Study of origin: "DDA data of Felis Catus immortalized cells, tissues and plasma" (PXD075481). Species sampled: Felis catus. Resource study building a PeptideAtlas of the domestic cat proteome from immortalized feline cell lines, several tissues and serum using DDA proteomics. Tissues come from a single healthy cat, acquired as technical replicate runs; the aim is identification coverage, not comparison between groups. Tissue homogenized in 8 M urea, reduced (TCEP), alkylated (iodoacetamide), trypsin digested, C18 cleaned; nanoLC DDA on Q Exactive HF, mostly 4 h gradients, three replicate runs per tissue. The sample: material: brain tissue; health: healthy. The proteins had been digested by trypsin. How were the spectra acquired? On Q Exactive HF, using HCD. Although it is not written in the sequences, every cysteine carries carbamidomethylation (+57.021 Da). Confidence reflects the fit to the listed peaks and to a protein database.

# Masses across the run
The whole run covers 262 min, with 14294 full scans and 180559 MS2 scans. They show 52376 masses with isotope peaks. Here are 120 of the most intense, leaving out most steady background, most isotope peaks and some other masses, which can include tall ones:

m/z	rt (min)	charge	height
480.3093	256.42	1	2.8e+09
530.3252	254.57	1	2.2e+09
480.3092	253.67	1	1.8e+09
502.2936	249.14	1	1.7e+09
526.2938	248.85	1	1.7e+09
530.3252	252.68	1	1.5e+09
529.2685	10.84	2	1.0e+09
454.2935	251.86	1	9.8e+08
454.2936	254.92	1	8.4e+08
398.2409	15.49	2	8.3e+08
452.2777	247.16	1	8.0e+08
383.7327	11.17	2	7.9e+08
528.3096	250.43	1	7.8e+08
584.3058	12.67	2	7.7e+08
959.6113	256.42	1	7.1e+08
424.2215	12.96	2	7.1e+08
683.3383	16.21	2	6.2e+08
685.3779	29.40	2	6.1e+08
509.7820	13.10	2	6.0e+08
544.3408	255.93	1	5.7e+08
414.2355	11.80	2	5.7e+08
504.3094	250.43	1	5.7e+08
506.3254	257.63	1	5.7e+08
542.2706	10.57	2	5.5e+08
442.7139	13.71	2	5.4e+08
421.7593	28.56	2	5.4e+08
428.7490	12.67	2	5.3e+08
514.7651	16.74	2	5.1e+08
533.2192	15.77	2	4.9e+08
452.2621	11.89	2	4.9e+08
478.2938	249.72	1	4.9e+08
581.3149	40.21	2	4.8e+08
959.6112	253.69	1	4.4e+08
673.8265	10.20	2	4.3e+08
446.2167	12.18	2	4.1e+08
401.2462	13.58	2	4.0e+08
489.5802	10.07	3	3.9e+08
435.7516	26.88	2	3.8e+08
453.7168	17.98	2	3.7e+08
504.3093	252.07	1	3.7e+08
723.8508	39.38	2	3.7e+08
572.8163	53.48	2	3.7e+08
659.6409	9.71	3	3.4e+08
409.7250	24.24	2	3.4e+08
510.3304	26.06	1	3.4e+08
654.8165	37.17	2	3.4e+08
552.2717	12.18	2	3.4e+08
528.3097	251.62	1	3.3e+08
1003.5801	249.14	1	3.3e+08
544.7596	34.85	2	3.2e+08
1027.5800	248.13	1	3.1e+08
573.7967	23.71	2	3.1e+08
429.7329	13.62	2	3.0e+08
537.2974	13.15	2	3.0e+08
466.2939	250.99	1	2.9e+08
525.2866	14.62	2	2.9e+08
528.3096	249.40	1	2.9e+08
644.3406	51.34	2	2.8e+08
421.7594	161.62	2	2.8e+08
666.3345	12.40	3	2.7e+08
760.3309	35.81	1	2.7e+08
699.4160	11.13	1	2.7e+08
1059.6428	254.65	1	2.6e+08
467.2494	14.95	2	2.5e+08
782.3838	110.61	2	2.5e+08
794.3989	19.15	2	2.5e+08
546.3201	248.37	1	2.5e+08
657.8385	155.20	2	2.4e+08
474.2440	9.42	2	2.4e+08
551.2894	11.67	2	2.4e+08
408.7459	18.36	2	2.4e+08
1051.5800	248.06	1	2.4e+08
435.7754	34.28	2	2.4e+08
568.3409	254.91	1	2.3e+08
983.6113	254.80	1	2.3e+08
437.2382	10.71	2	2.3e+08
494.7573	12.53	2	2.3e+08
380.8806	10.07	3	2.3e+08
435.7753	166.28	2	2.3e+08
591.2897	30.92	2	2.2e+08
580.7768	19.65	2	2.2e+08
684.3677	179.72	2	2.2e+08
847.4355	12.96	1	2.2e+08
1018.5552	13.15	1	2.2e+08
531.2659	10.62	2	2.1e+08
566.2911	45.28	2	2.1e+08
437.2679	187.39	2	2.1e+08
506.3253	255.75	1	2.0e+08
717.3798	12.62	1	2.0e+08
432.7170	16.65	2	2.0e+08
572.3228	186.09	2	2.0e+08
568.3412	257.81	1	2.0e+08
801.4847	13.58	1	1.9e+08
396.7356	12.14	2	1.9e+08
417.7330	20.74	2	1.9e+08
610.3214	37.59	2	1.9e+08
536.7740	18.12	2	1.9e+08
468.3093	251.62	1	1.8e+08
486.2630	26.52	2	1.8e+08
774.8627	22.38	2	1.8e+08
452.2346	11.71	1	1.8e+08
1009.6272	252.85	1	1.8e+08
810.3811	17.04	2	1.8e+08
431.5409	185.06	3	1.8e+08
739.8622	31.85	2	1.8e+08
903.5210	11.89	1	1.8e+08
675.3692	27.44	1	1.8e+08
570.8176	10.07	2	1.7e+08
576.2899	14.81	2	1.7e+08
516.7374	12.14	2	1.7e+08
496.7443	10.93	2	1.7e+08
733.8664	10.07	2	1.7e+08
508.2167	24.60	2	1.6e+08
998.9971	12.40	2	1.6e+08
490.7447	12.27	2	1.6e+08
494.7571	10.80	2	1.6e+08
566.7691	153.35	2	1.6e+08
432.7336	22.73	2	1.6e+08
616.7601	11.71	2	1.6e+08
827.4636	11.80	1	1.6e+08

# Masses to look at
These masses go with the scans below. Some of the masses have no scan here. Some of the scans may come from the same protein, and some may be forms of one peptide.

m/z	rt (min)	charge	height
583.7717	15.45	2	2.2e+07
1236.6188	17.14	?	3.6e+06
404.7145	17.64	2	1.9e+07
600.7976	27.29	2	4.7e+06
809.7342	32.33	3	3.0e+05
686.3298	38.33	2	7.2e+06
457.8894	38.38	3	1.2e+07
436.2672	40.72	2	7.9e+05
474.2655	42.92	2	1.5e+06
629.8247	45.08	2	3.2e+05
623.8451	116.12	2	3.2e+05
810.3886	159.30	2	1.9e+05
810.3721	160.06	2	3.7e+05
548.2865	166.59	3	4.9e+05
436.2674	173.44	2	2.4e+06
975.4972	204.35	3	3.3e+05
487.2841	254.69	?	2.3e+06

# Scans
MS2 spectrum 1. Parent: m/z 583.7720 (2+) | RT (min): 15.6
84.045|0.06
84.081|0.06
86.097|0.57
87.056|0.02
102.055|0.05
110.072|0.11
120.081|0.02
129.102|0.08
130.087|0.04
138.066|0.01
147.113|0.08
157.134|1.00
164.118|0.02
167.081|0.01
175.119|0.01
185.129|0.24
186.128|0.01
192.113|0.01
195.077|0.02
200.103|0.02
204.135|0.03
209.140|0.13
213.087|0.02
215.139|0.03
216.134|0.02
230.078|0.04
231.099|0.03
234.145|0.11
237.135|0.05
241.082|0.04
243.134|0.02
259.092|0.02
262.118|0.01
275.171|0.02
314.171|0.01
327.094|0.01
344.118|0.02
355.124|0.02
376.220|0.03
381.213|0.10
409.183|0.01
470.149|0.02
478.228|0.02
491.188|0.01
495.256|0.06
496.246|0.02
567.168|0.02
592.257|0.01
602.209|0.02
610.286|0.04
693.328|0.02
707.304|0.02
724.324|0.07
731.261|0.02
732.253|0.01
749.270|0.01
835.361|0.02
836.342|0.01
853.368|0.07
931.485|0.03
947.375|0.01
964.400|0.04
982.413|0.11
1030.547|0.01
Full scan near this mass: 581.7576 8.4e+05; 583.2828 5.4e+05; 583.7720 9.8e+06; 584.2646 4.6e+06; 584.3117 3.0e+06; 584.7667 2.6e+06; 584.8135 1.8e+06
First choice: AIEENN(deam)NFSK
Estimated confidence: 95%
Alternatives: none
From: Stathmin (A0ABI8APU2)
Fragment annotation: 147.113 (y1 +K), 234.145 (y2 +S), 381.213 (y3 +F), 495.256 (y4 +N), 610.286 (y5 +N(deam)), 724.324 (y6 +N), 853.368 (y7 +E), 982.413 (y8 +E), 185.129 (b2 +AI), 314.171 (b3 +E), 129.102 (y1-H2O), 130.087 (y1-NH3), 216.134 (y2-H2O), 478.228 (y4-NH3), 707.304 (y6-NH3), 835.361 (y7-H2O), 836.342 (y7-NH3), 964.400 (y8-H2O), 157.134 (a2), 215.139 (int(IE-CO)), 230.078 (int(NN(deam))), 231.099 (int(EE-CO)), 241.082 (int(EE-H2O)), 243.134 (int(IE)), 259.092 (int(EE)), 262.118 (int(NF)), 344.118 (int(NN(deam)N)), 491.188 (int(NN(deam)NF)), 84.045 (E-H2O immonium), 84.081 (K-NH3 immonium), 86.097 (L/I immonium), 87.056 (N immonium), 102.055 (E immonium), 120.081 (F immonium)

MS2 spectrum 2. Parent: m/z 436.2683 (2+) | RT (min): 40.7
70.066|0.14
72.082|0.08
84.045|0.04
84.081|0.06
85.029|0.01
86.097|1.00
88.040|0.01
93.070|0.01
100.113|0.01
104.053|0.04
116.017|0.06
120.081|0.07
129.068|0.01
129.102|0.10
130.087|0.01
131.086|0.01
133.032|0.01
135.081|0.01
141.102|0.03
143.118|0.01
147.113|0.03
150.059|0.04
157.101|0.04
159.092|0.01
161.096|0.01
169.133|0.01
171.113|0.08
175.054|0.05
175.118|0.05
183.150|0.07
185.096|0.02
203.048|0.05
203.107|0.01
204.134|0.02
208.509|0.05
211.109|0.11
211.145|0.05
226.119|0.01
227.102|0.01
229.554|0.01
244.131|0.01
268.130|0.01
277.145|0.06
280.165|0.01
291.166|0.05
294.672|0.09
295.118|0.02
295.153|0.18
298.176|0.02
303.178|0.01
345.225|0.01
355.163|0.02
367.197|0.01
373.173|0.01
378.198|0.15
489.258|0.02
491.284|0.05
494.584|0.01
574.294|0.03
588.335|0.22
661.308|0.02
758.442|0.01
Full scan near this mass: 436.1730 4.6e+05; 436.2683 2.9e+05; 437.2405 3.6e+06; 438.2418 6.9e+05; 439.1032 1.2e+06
First choice: LGLPLSSGK
Estimated confidence: 99%
Alternatives: none
From: Sulfurtransferase (A0ABI7XSB2)
Fragment annotation: 147.113 (y1 +K), 204.134 (y2 +G), 291.166 (y3 +S), 378.198 (y4 +S), 491.284 (y5 +L), 588.335 (y6 +P), 294.672 (y6^2), 758.442 (y8 +GL), 171.113 (b2 +LG), 129.102 (y1-H2O), 130.087 (y1-NH3), 143.118 (a2), 183.150 (int(LP-CO)), 211.145 (int(LP)), 280.165 (int(PLS-H2O)), 298.176 (int(PLS)), 70.066 (P immonium), 84.081 (K-NH3 immonium), 86.097 (L/I immonium)

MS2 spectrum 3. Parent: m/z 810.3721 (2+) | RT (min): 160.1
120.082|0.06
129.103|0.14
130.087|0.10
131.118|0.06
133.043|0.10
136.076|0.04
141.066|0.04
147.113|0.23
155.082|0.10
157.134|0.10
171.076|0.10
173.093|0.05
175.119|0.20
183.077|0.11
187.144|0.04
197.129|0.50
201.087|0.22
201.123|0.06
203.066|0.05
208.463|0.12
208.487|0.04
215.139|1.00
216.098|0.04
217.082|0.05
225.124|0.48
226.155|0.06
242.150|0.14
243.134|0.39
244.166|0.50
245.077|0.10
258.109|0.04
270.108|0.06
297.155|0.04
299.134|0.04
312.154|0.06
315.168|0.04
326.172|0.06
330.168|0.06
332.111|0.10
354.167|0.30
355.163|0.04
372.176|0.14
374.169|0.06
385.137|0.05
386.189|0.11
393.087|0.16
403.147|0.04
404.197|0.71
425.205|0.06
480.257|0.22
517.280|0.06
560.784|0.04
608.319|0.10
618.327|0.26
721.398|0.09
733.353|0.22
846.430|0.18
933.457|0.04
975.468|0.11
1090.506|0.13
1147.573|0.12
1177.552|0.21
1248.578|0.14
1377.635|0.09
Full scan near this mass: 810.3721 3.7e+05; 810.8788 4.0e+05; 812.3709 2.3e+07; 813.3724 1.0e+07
First choice: ELEASDELDTICPK
Estimated confidence: 99%
Alternatives: none
From: Thioredoxin domain-containing protein (GLRX3, A0ABI7X5S0)
Fragment annotation: 147.113 (y1 +K), 244.166 (y2 +P), 404.197 (y3 +C), 517.280 (y4 +I), 618.327 (y5 +T), 733.353 (y6 +D), 846.430 (y7 +L), 1090.506 (y9 +DE), 1177.552 (y10 +S), 1248.578 (y11 +A), 1377.635 (y12 +E), 243.134 (b2 +EL), 372.176 (b3 +E), 129.103 (y1-H2O), 130.087 (y1-NH3), 226.155 (y2-H2O), 386.189 (y3-H2O), 225.124 (b2-H2O), 354.167 (b3-H2O), 425.205 (b4-H2O), 215.139 (a2), 173.093 (int(EA-CO)), 183.077 (int(EA-H2O)), 201.087 (int(EA)), 203.066 (int(SD)), 217.082 (int(DT)), 245.077 (int(DE)), 312.154 (int(LDT-H2O)), 330.168 (int(LDT)), 332.111 (int(SDE)), 403.147 (int(EASD)), 133.043 (C(cam) immonium)

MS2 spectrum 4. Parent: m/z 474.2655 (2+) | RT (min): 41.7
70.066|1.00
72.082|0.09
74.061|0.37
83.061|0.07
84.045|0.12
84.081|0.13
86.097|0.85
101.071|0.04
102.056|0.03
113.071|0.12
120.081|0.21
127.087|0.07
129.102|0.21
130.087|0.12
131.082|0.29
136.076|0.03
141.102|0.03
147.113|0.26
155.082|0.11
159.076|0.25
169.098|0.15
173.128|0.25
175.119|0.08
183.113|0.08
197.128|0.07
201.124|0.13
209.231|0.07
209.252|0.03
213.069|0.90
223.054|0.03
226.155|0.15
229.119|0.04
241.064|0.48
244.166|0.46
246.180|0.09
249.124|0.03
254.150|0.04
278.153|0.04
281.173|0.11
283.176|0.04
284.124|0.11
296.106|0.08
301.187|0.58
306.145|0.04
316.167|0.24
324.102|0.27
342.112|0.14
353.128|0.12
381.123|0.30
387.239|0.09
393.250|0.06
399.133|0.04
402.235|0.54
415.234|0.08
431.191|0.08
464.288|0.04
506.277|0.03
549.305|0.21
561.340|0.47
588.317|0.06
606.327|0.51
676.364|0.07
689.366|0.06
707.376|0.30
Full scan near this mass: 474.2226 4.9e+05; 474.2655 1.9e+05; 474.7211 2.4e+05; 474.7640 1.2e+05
First choice: ASLDPAFVK
Estimated confidence: 99%
Alternatives: none
From: Sulfurtransferase (A0ABI7XSB2)
Fragment annotation: 147.113 (y1 +K), 246.180 (y2 +V), 393.250 (y3 +F), 464.288 (y4 +A), 561.340 (y5 +P), 281.173 (y5^2), 676.364 (y6 +D), 159.076 (b2 +AS), 129.102 (y1-H2O), 130.087 (y1-NH3), 254.150 (b3-H2O), 131.082 (a2), 244.166 (a3), 284.124 (int(DPA)), 316.167 (int(PAF)), 415.234 (int(PAFV)), 431.191 (int(DPAF)), 70.066 (P immonium), 72.082 (V immonium), 84.081 (K-NH3 immonium), 86.097 (L/I immonium), 120.081 (F immonium)

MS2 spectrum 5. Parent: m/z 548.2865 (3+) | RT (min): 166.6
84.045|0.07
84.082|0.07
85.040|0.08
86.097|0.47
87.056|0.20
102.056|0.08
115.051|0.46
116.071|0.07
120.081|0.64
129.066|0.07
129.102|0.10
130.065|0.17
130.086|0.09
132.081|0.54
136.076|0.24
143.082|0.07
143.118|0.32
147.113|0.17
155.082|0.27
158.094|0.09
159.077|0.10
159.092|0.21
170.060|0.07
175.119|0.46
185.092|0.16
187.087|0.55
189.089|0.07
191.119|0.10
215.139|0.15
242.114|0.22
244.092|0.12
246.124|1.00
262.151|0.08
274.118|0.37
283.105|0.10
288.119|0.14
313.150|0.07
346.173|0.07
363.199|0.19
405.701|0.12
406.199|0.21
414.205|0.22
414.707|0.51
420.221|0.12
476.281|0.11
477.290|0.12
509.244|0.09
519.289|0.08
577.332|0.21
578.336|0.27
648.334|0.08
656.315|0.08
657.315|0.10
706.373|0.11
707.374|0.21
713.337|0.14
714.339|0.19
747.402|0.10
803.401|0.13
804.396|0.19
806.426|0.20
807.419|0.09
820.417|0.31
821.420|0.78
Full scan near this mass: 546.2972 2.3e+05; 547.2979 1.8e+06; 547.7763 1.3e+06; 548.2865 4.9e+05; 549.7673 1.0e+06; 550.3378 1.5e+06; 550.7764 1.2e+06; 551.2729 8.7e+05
First choice: (ac)-AAGAAEAAAAVVEVGSTR
Estimated confidence: 90%
Alternatives: none
From: Thioredoxin domain-containing protein (GLRX3, A0ABI7X5S0)
Fragment annotation: 175.119 (y1 +R), 363.199 (y3 +ST), 420.221 (y4 +G), 519.289 (y5 +V), 648.334 (y6 +E), 747.402 (y7 +V), 185.092 (b2 +(ac)-AA), 242.114 (b3 +G), 313.150 (b4 +A), 158.094 (y1-NH3), 346.173 (y3-NH3), 84.045 (E-H2O immonium), 102.056 (E immonium)

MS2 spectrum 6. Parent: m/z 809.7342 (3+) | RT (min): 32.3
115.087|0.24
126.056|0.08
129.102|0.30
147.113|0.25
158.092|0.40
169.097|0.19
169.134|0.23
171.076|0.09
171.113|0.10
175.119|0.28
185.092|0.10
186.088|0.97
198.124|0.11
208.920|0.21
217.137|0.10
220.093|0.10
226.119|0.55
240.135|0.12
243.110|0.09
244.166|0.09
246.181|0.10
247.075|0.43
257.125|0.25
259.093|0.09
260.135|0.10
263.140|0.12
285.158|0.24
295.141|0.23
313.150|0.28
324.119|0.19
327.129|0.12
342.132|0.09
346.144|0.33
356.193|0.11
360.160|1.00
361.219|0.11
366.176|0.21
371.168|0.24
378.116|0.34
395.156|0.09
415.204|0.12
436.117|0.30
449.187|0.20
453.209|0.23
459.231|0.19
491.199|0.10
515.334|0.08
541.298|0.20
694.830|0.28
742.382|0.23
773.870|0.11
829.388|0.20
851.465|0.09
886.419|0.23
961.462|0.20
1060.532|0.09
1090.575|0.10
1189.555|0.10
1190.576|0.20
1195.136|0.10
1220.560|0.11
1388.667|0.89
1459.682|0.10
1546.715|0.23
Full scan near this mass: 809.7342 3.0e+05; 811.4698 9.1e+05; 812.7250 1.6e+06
First choice: NAGQVVSPQSAPACVENKNDVSR
Estimated confidence: 99%
Alternatives: none
From: Anion exchange protein (SLC4A10, A0ABI7Y9N7)
Fragment annotation: 175.119 (y1 +R), 361.219 (y3 +VS), 961.462 (y8), 1060.532 (y9 +V), 1220.560 (y10 +C), 1388.667 (y12 +PA), 694.830 (y12^2), 1459.682 (y13 +A), 1546.715 (y14 +S), 773.870 (y14^2), 886.419 (y16^2 +PQ), 186.088 (b2 +NA), 243.110 (b3 +G), 371.168 (b4 +Q), 829.388 (y15-NH3^2), 453.209 (b5-NH3), 1190.576 (b13-NH3), 158.092 (a2), 240.135 (int(APA)), 257.125 (int(AGQ)), 285.158 (int(GQV)), 295.141 (int(SPQ-H2O)), 313.150 (int(SPQ)), 356.193 (int(AGQV))

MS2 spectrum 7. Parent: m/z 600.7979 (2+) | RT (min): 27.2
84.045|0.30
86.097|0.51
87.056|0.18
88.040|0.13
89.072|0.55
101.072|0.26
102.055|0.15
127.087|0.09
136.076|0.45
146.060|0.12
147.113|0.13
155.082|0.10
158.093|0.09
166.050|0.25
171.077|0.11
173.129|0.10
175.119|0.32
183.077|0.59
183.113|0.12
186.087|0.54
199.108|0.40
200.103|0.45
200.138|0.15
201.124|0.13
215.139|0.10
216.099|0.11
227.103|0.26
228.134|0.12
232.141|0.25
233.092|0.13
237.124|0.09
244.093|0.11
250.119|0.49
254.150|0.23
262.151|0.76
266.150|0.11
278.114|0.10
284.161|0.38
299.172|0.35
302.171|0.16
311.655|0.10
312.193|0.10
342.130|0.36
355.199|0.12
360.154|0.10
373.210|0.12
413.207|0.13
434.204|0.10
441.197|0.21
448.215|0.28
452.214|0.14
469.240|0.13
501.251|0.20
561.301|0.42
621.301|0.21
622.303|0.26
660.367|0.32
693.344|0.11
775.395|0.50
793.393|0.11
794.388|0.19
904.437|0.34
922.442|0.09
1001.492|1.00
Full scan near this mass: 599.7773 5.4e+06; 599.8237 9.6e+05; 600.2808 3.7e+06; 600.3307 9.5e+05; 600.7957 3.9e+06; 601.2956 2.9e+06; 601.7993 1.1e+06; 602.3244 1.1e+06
First choice: AQPEDVISEGR
Estimated confidence: 99%
Alternatives: none
From: Sulfurtransferase (A0ABI7XSB2)
Fragment annotation: 175.119 (y1 +R), 232.141 (y2 +G), 448.215 (y4 +SE), 561.301 (y5 +I), 660.367 (y6 +V), 775.395 (y7 +D), 904.437 (y8 +E), 1001.492 (y9 +P), 501.251 (y9^2), 200.103 (b2 +AQ), 158.093 (y1-NH3), 183.077 (b2-NH3), 342.130 (int(PED)), 441.197 (int(PEDV)), 84.045 (E-H2O immonium), 86.097 (L/I immonium), 88.040 (D immonium), 101.072 (Q immonium), 102.055 (E immonium)

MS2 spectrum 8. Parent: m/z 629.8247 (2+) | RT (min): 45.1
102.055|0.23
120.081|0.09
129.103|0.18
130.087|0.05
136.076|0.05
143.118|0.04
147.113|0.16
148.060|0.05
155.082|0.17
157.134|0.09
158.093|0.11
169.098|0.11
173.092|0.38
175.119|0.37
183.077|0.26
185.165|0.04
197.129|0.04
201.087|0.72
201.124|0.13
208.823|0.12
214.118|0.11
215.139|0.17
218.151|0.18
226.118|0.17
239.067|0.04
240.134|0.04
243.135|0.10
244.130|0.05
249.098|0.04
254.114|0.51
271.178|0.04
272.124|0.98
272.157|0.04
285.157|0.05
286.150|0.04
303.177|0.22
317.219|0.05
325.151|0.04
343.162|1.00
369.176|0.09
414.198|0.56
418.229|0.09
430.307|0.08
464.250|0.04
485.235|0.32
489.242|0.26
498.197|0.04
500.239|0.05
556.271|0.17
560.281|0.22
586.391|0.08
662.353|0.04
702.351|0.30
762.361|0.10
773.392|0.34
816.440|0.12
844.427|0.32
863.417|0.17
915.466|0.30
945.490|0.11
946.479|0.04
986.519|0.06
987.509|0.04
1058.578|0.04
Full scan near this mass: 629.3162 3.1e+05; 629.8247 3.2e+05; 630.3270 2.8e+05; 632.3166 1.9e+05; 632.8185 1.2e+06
First choice: AELEDDGVLVAK
Estimated confidence: 99%
Alternatives: none
From: Selenoprotein O (SELENOO, A0ABI7ZX50)
Fragment annotation: 147.113 (y1 +K), 218.151 (y2 +A), 317.219 (y3 +V), 430.307 (y4 +L), 586.391 (y6 +GV), 816.440 (y8 +DD), 945.490 (y9 +E), 1058.578 (y10 +L), 201.087 (b2 +AE), 129.103 (y1-H2O), 130.087 (y1-NH3), 201.124 (y2-NH3), 464.250 (y9-H2O^2), 183.077 (b2-H2O), 173.092 (a2), 272.124 (int(DGV)), 102.055 (E immonium)

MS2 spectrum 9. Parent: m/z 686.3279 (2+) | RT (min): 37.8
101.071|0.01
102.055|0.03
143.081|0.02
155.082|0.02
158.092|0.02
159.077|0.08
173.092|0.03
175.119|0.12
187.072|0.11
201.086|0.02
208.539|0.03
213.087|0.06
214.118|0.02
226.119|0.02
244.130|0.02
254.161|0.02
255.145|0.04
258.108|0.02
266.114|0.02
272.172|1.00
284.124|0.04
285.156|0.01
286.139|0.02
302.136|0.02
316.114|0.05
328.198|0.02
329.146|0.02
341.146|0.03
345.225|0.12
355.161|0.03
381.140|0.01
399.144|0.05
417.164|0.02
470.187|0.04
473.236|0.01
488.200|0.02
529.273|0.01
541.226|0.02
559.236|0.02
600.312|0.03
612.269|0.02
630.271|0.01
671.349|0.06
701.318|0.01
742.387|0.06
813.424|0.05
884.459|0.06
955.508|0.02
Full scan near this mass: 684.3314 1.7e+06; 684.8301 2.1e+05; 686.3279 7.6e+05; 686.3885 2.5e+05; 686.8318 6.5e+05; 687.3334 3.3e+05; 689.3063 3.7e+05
First choice: DAETAAAAAAADPRA
Estimated confidence: 99%
Alternatives: none
From: Stum, mechanosensory transduction mediator homolog (A0ABI7WLN3)
Fragment annotation: 529.273 (y5), 600.312 (y6 +A), 671.349 (y7 +A), 742.387 (y8 +A), 813.424 (y9 +A), 884.459 (y10 +A), 187.072 (b2 +DA), 316.114 (b3 +E), 417.164 (b4 +T), 488.200 (b5 +A), 559.236 (b6 +A), 630.271 (b7 +A), 701.318 (b8 +A), 470.187 (b5-H2O), 541.226 (b6-H2O), 612.269 (b7-H2O), 159.077 (a2), 214.118 (int(AAA)), 226.119 (int(TAA-H2O)), 244.130 (int(TAA)), 258.108 (int(AAD)), 284.124 (int(ADP)), 285.156 (int(AAAA)), 302.136 (int(AET)), 329.146 (int(AAAD)), 355.161 (int(AADP)), 102.055 (E immonium)

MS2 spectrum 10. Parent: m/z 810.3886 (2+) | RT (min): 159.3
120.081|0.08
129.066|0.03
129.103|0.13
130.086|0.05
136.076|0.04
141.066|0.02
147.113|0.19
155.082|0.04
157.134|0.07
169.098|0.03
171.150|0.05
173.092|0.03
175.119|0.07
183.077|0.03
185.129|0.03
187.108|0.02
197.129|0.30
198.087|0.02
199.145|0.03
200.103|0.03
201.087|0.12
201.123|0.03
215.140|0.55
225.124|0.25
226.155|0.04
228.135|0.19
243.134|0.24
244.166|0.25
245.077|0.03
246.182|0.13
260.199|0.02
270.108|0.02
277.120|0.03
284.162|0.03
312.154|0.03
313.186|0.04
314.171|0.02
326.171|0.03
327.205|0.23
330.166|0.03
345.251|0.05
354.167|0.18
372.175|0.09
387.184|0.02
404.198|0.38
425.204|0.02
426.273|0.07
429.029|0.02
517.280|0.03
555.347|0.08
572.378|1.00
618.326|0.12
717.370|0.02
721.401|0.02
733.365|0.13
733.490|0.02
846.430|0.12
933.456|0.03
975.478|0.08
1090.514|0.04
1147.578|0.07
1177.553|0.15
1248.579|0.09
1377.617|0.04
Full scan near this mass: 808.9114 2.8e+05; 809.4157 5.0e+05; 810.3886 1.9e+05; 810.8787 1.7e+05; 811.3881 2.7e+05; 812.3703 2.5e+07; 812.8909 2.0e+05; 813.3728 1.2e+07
Same precursor as scan 3. The peaks in common include scan 3's y4, y5, y6, y7, y9, y10, y11 and y12.
First choice: ELEASDELDTICPK
Estimated confidence: 99%
Alternatives: none
From: Thioredoxin domain-containing protein (GLRX3, A0ABI7X5S0)
Fragment annotation: 147.113 (y1 +K), 244.166 (y2 +P), 404.198 (y3 +C), 517.280 (y4 +I), 618.326 (y5 +T), 733.365 (y6 +D), 846.430 (y7 +L), 975.478 (y8 +E), 1090.514 (y9 +D), 1177.553 (y10 +S), 1248.579 (y11 +A), 1377.617 (y12 +E), 243.134 (b2 +EL), 372.175 (b3 +E), 129.103 (y1-H2O), 130.086 (y1-NH3), 226.155 (y2-H2O), 225.124 (b2-H2O), 354.167 (b3-H2O), 425.204 (b4-H2O), 215.140 (a2), 173.092 (int(EA-CO)), 183.077 (int(EA-H2O)), 201.087 (int(EA)), 245.077 (int(DE)), 312.154 (int(LDT-H2O)), 314.171 (int(LEA)), 330.166 (int(LDT))

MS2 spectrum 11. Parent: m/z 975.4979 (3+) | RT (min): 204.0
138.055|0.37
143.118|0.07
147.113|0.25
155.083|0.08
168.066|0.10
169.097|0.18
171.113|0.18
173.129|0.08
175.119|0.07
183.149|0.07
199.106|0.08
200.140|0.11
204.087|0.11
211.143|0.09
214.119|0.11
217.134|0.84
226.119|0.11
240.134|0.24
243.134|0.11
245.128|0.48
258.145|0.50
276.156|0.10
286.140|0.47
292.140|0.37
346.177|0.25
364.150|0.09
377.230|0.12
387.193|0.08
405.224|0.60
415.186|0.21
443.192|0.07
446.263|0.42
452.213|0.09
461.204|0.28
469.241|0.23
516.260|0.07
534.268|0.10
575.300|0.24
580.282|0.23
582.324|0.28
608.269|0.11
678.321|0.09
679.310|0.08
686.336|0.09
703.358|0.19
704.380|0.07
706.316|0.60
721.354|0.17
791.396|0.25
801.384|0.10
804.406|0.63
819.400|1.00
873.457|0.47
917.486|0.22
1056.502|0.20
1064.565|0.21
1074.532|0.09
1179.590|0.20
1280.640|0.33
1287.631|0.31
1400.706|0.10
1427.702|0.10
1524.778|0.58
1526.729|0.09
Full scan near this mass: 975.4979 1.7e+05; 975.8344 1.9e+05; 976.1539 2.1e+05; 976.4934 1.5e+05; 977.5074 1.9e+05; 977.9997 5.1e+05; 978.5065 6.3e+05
First choice: DGIEPGHIPGTVNIPFTDFLTQEGLEK
Estimated confidence: 99%
Alternatives: none
From: Sulfurtransferase (A0ABI7XSB2)
Fragment annotation: 147.113 (y1 +K), 276.156 (y2 +E), 446.263 (y4 +GL), 575.300 (y5 +E), 703.358 (y6 +Q), 804.406 (y7 +T), 917.486 (y8 +L), 1064.565 (y9 +F), 1179.590 (y10 +D), 1280.640 (y11 +T), 1427.702 (y12 +F), 1524.778 (y13 +P), 286.140 (b3 +DGI), 415.186 (b4 +E), 706.316 (b7 +PGH), 819.400 (b8 +I), 1074.532 (b11 +PGT), 1287.631 (b13 +VN), 1400.706 (b14 +I), 873.457 (b17^2 +PFT), 686.336 (y6-NH3), 801.384 (b8-H2O), 1056.502 (b11-H2O), 258.145 (a3), 678.321 (a7), 143.118 (int(GI-CO)), 155.083 (int(PG)), 171.113 (int(GI)), 183.149 (int(IP-CO)), 211.143 (int(IP)), 214.119 (int(VN)), 217.134 (int(PF-CO)), 243.134 (int(IE)), 245.128 (int(PF)), 292.140 (int(PGH)), 346.177 (int(PFT)), 364.150 (int(FTD)), 405.224 (int(PGHI)), 461.204 (int(PFTD)), 469.241 (int(PGTVN)), 582.324 (int(PGTVNI)), 608.269 (int(PFTDF)), 721.354 (int(PFTDFL))

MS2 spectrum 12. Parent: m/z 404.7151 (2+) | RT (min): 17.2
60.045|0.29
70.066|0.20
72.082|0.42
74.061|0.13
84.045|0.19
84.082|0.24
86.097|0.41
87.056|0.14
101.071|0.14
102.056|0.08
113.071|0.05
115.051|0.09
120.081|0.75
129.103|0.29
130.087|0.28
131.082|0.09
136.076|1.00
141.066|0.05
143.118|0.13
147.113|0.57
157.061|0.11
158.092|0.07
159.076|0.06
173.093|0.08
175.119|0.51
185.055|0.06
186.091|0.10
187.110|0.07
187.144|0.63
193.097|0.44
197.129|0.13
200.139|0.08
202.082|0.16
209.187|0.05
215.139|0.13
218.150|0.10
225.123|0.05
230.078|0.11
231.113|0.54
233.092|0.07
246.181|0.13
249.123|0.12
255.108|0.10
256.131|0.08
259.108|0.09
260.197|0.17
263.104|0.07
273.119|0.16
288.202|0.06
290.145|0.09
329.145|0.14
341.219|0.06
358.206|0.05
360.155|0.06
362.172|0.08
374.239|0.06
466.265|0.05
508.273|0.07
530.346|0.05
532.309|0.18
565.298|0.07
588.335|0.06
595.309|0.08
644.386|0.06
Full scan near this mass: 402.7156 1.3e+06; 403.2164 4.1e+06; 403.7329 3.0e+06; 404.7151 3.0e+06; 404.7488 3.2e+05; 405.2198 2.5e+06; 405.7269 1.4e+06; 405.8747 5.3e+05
First choice: SNVFVDK
Estimated confidence: 45%
Alternatives: EFGTNIK 20%
From: Myeloid leukemia factor 1 (MLF1, A0ABI7WY06), if the peptide is right
Fragment annotation, taking the likeliest candidate: 147.113 (y1 +K), 508.273 (y4 +FVD), 202.082 (b2 +SN), 129.103 (y1-H2O), 130.087 (y1-NH3), 185.055 (b2-NH3), 60.045 (a1), 362.172 (int(FVD)), 72.082 (V immonium), 84.082 (K-NH3 immonium), 87.056 (N immonium), 120.081 (F immonium)

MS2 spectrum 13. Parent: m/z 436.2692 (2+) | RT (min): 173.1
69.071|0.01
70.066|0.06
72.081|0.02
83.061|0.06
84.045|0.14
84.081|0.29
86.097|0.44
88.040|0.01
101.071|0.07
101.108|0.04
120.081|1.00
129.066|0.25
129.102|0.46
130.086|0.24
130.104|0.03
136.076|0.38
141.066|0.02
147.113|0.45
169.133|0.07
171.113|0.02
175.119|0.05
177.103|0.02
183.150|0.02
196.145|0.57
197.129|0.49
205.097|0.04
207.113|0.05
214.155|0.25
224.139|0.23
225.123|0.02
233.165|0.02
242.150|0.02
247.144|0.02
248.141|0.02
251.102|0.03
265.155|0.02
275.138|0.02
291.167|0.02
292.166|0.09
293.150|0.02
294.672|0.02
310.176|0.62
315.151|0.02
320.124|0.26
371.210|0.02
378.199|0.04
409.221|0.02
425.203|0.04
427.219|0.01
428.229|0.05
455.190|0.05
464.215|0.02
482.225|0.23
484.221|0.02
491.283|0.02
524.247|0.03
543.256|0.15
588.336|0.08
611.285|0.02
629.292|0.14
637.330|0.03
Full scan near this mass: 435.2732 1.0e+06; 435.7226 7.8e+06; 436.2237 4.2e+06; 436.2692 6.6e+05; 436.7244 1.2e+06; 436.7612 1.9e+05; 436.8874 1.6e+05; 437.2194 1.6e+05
Same precursor as scan 2, but 132 min later. The peaks in common include scan 2's b2, y1, y3, y4, y5, y6 and y6^2.
First choice: LGLPLSSGK
Estimated confidence: 99%
Alternatives: none
From: Sulfurtransferase (A0ABI7XSB2)
Fragment annotation: 147.113 (y1 +K), 291.167 (y3 +SG), 378.199 (y4 +S), 491.283 (y5 +L), 588.336 (y6 +P), 294.672 (y6^2), 171.113 (b2 +LG), 129.102 (y1-H2O), 130.086 (y1-NH3), 371.210 (y8-NH3^2), 70.066 (P immonium), 84.081 (K-NH3 immonium), 86.097 (L/I immonium), 101.108 (K immonium), 130.104 (y1-H2O isotope)

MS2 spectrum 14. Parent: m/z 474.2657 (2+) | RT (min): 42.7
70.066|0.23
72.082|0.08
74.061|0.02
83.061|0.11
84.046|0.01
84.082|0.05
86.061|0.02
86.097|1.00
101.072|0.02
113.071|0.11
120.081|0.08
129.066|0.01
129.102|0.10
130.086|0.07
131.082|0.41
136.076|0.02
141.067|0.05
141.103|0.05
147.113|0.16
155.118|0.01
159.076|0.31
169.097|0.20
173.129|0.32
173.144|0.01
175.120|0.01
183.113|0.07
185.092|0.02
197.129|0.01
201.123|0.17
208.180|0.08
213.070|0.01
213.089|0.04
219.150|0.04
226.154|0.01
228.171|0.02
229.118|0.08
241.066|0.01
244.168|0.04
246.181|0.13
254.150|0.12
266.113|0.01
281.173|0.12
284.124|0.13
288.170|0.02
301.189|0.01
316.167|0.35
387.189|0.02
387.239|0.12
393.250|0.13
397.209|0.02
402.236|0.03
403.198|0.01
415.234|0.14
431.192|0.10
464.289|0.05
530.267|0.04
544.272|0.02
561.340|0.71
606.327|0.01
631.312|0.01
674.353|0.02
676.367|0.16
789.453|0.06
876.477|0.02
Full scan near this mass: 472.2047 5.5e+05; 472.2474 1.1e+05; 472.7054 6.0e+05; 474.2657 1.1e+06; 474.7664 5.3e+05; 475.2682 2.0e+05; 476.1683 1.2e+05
The same precursor as scan 4. The peaks in common include scan 4's b2, y1, y2, y3, y4, y5, y5^2 and y6.
First choice: ASLDPAFVK
Estimated confidence: 99%
Alternatives: none
From: Sulfurtransferase (A0ABI7XSB2)
Fragment annotation: 147.113 (y1 +K), 246.181 (y2 +V), 393.250 (y3 +F), 464.289 (y4 +A), 561.340 (y5 +P), 281.173 (y5^2), 676.367 (y6 +D), 789.453 (y7 +L), 876.477 (y8 +S), 159.076 (b2 +AS), 387.189 (b4 +LD), 129.102 (y1-H2O), 130.086 (y1-NH3), 228.171 (y2-H2O), 141.067 (b2-H2O), 254.150 (b3-H2O), 131.082 (a2), 244.168 (a3), 141.103 (int(PA-CO)), 169.097 (int(PA)), 173.129 (int(SL-CO)), 183.113 (int(SL-H2O)), 185.092 (int(DP-CO)), 201.123 (int(SL)), 213.089 (int(DP)), 229.118 (int(LD)), 284.124 (int(DPA)), 316.167 (int(PAF)), 397.209 (int(LDPA)), 415.234 (int(PAFV)), 431.192 (int(DPAF)), 70.066 (P immonium), 72.082 (V immonium), 84.082 (K-NH3 immonium), 86.097 (L/I immonium), 120.081 (F immonium)

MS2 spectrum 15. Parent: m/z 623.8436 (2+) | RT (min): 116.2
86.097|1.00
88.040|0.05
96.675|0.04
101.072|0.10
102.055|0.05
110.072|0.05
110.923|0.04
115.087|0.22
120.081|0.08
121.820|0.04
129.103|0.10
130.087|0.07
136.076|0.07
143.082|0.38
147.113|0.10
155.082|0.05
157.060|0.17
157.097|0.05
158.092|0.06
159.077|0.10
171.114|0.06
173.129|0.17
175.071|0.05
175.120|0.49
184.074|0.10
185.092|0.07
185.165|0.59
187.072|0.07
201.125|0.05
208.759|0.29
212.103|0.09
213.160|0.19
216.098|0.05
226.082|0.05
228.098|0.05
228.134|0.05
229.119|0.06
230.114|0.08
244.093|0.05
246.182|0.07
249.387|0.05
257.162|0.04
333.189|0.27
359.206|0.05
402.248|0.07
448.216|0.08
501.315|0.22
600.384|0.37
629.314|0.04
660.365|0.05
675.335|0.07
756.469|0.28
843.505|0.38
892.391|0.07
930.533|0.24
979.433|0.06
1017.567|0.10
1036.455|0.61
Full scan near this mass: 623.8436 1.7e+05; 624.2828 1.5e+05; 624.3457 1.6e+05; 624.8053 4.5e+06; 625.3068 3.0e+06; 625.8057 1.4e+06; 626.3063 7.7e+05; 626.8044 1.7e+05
First choice: AASSSSGVVVQVR
Estimated confidence: 99%
Alternatives: none
From: Stum, mechanosensory transduction mediator homolog (A0ABI7WLN3)
Fragment annotation: 175.120 (y1 +R), 402.248 (y3 +QV), 501.315 (y4 +V), 600.384 (y5 +V), 756.469 (y7 +GV), 843.505 (y8 +S), 930.533 (y9 +S), 1017.567 (y10 +S), 143.082 (b2 +AA), 230.114 (b3 +S), 158.092 (y1-NH3), 257.162 (y2-NH3), 212.103 (b3-H2O), 115.087 (a2), 101.072 (Q immonium)
Further peaks fit a co-eluting peptide: VIGSGCNLDSAR, charge 2, m/z 624.80; its peaks: 213.160 (b2), 333.189 (y3), 448.216 (y4), 892.391 (y8), 979.433 (y9), 1036.455 (y10)

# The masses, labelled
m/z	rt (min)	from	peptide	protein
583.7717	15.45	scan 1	AIEENN(deam)NFSK	Stathmin (A0ABI8APU2)
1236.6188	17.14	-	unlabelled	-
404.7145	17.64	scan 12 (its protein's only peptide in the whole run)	SNVFVDK (only a guess)	MLF1, if the peptide is right (rests on one peptide)
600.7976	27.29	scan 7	AQPEDVISEGR	Sulfurtransferase (A0ABI7XSB2)
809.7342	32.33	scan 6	NAGQVVSPQSAPACVENKNDVSR	SLC4A10
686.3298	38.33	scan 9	DAETAAAAAAADPRA	Stum, mechanosensory transduction mediator homolog (A0ABI7WLN3)
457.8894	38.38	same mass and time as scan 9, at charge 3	DAETAAAAAAADPRA	Stum, mechanosensory transduction mediator homolog (A0ABI7WLN3)
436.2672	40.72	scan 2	LGLPLSSGK	Sulfurtransferase (A0ABI7XSB2)
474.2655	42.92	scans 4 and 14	ASLDPAFVK	Sulfurtransferase (A0ABI7XSB2)
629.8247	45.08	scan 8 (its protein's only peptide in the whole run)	AELEDDGVLVAK	SELENOO (rests on one peptide)
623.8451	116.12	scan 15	AASSSSGVVVQVR	Stum, mechanosensory transduction mediator homolog (A0ABI7WLN3)
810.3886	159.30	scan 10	ELEASDELDTICPK	GLRX3
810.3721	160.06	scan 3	ELEASDELDTICPK	GLRX3
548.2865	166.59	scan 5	(ac)-AAGAAEAAAAVVEVGSTR	GLRX3
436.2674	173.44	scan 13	LGLPLSSGK	Sulfurtransferase (A0ABI7XSB2)
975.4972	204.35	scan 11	DGIEPGHIPGTVNIPFTDFLTQEGLEK	Sulfurtransferase (A0ABI7XSB2)
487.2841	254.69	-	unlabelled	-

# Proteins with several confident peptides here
- Scans 2, 4, 7, 11, 13 and 14: 4 peptides of Sulfurtransferase (A0ABI7XSB2). These scans cover residues 444-452, 462-470, 504-530 and 589-599 of its 603 residues.
- Scans 3, 5 and 10: 2 peptides of Thioredoxin domain-containing protein (GLRX3, A0ABI7X5S0). These scans cover residues 2-19 and 217-230 of its 403 residues.
- Scans 9 and 15: 2 peptides of Stum, mechanosensory transduction mediator homolog (A0ABI7WLN3). These scans cover residues 7-33 of its 290 residues.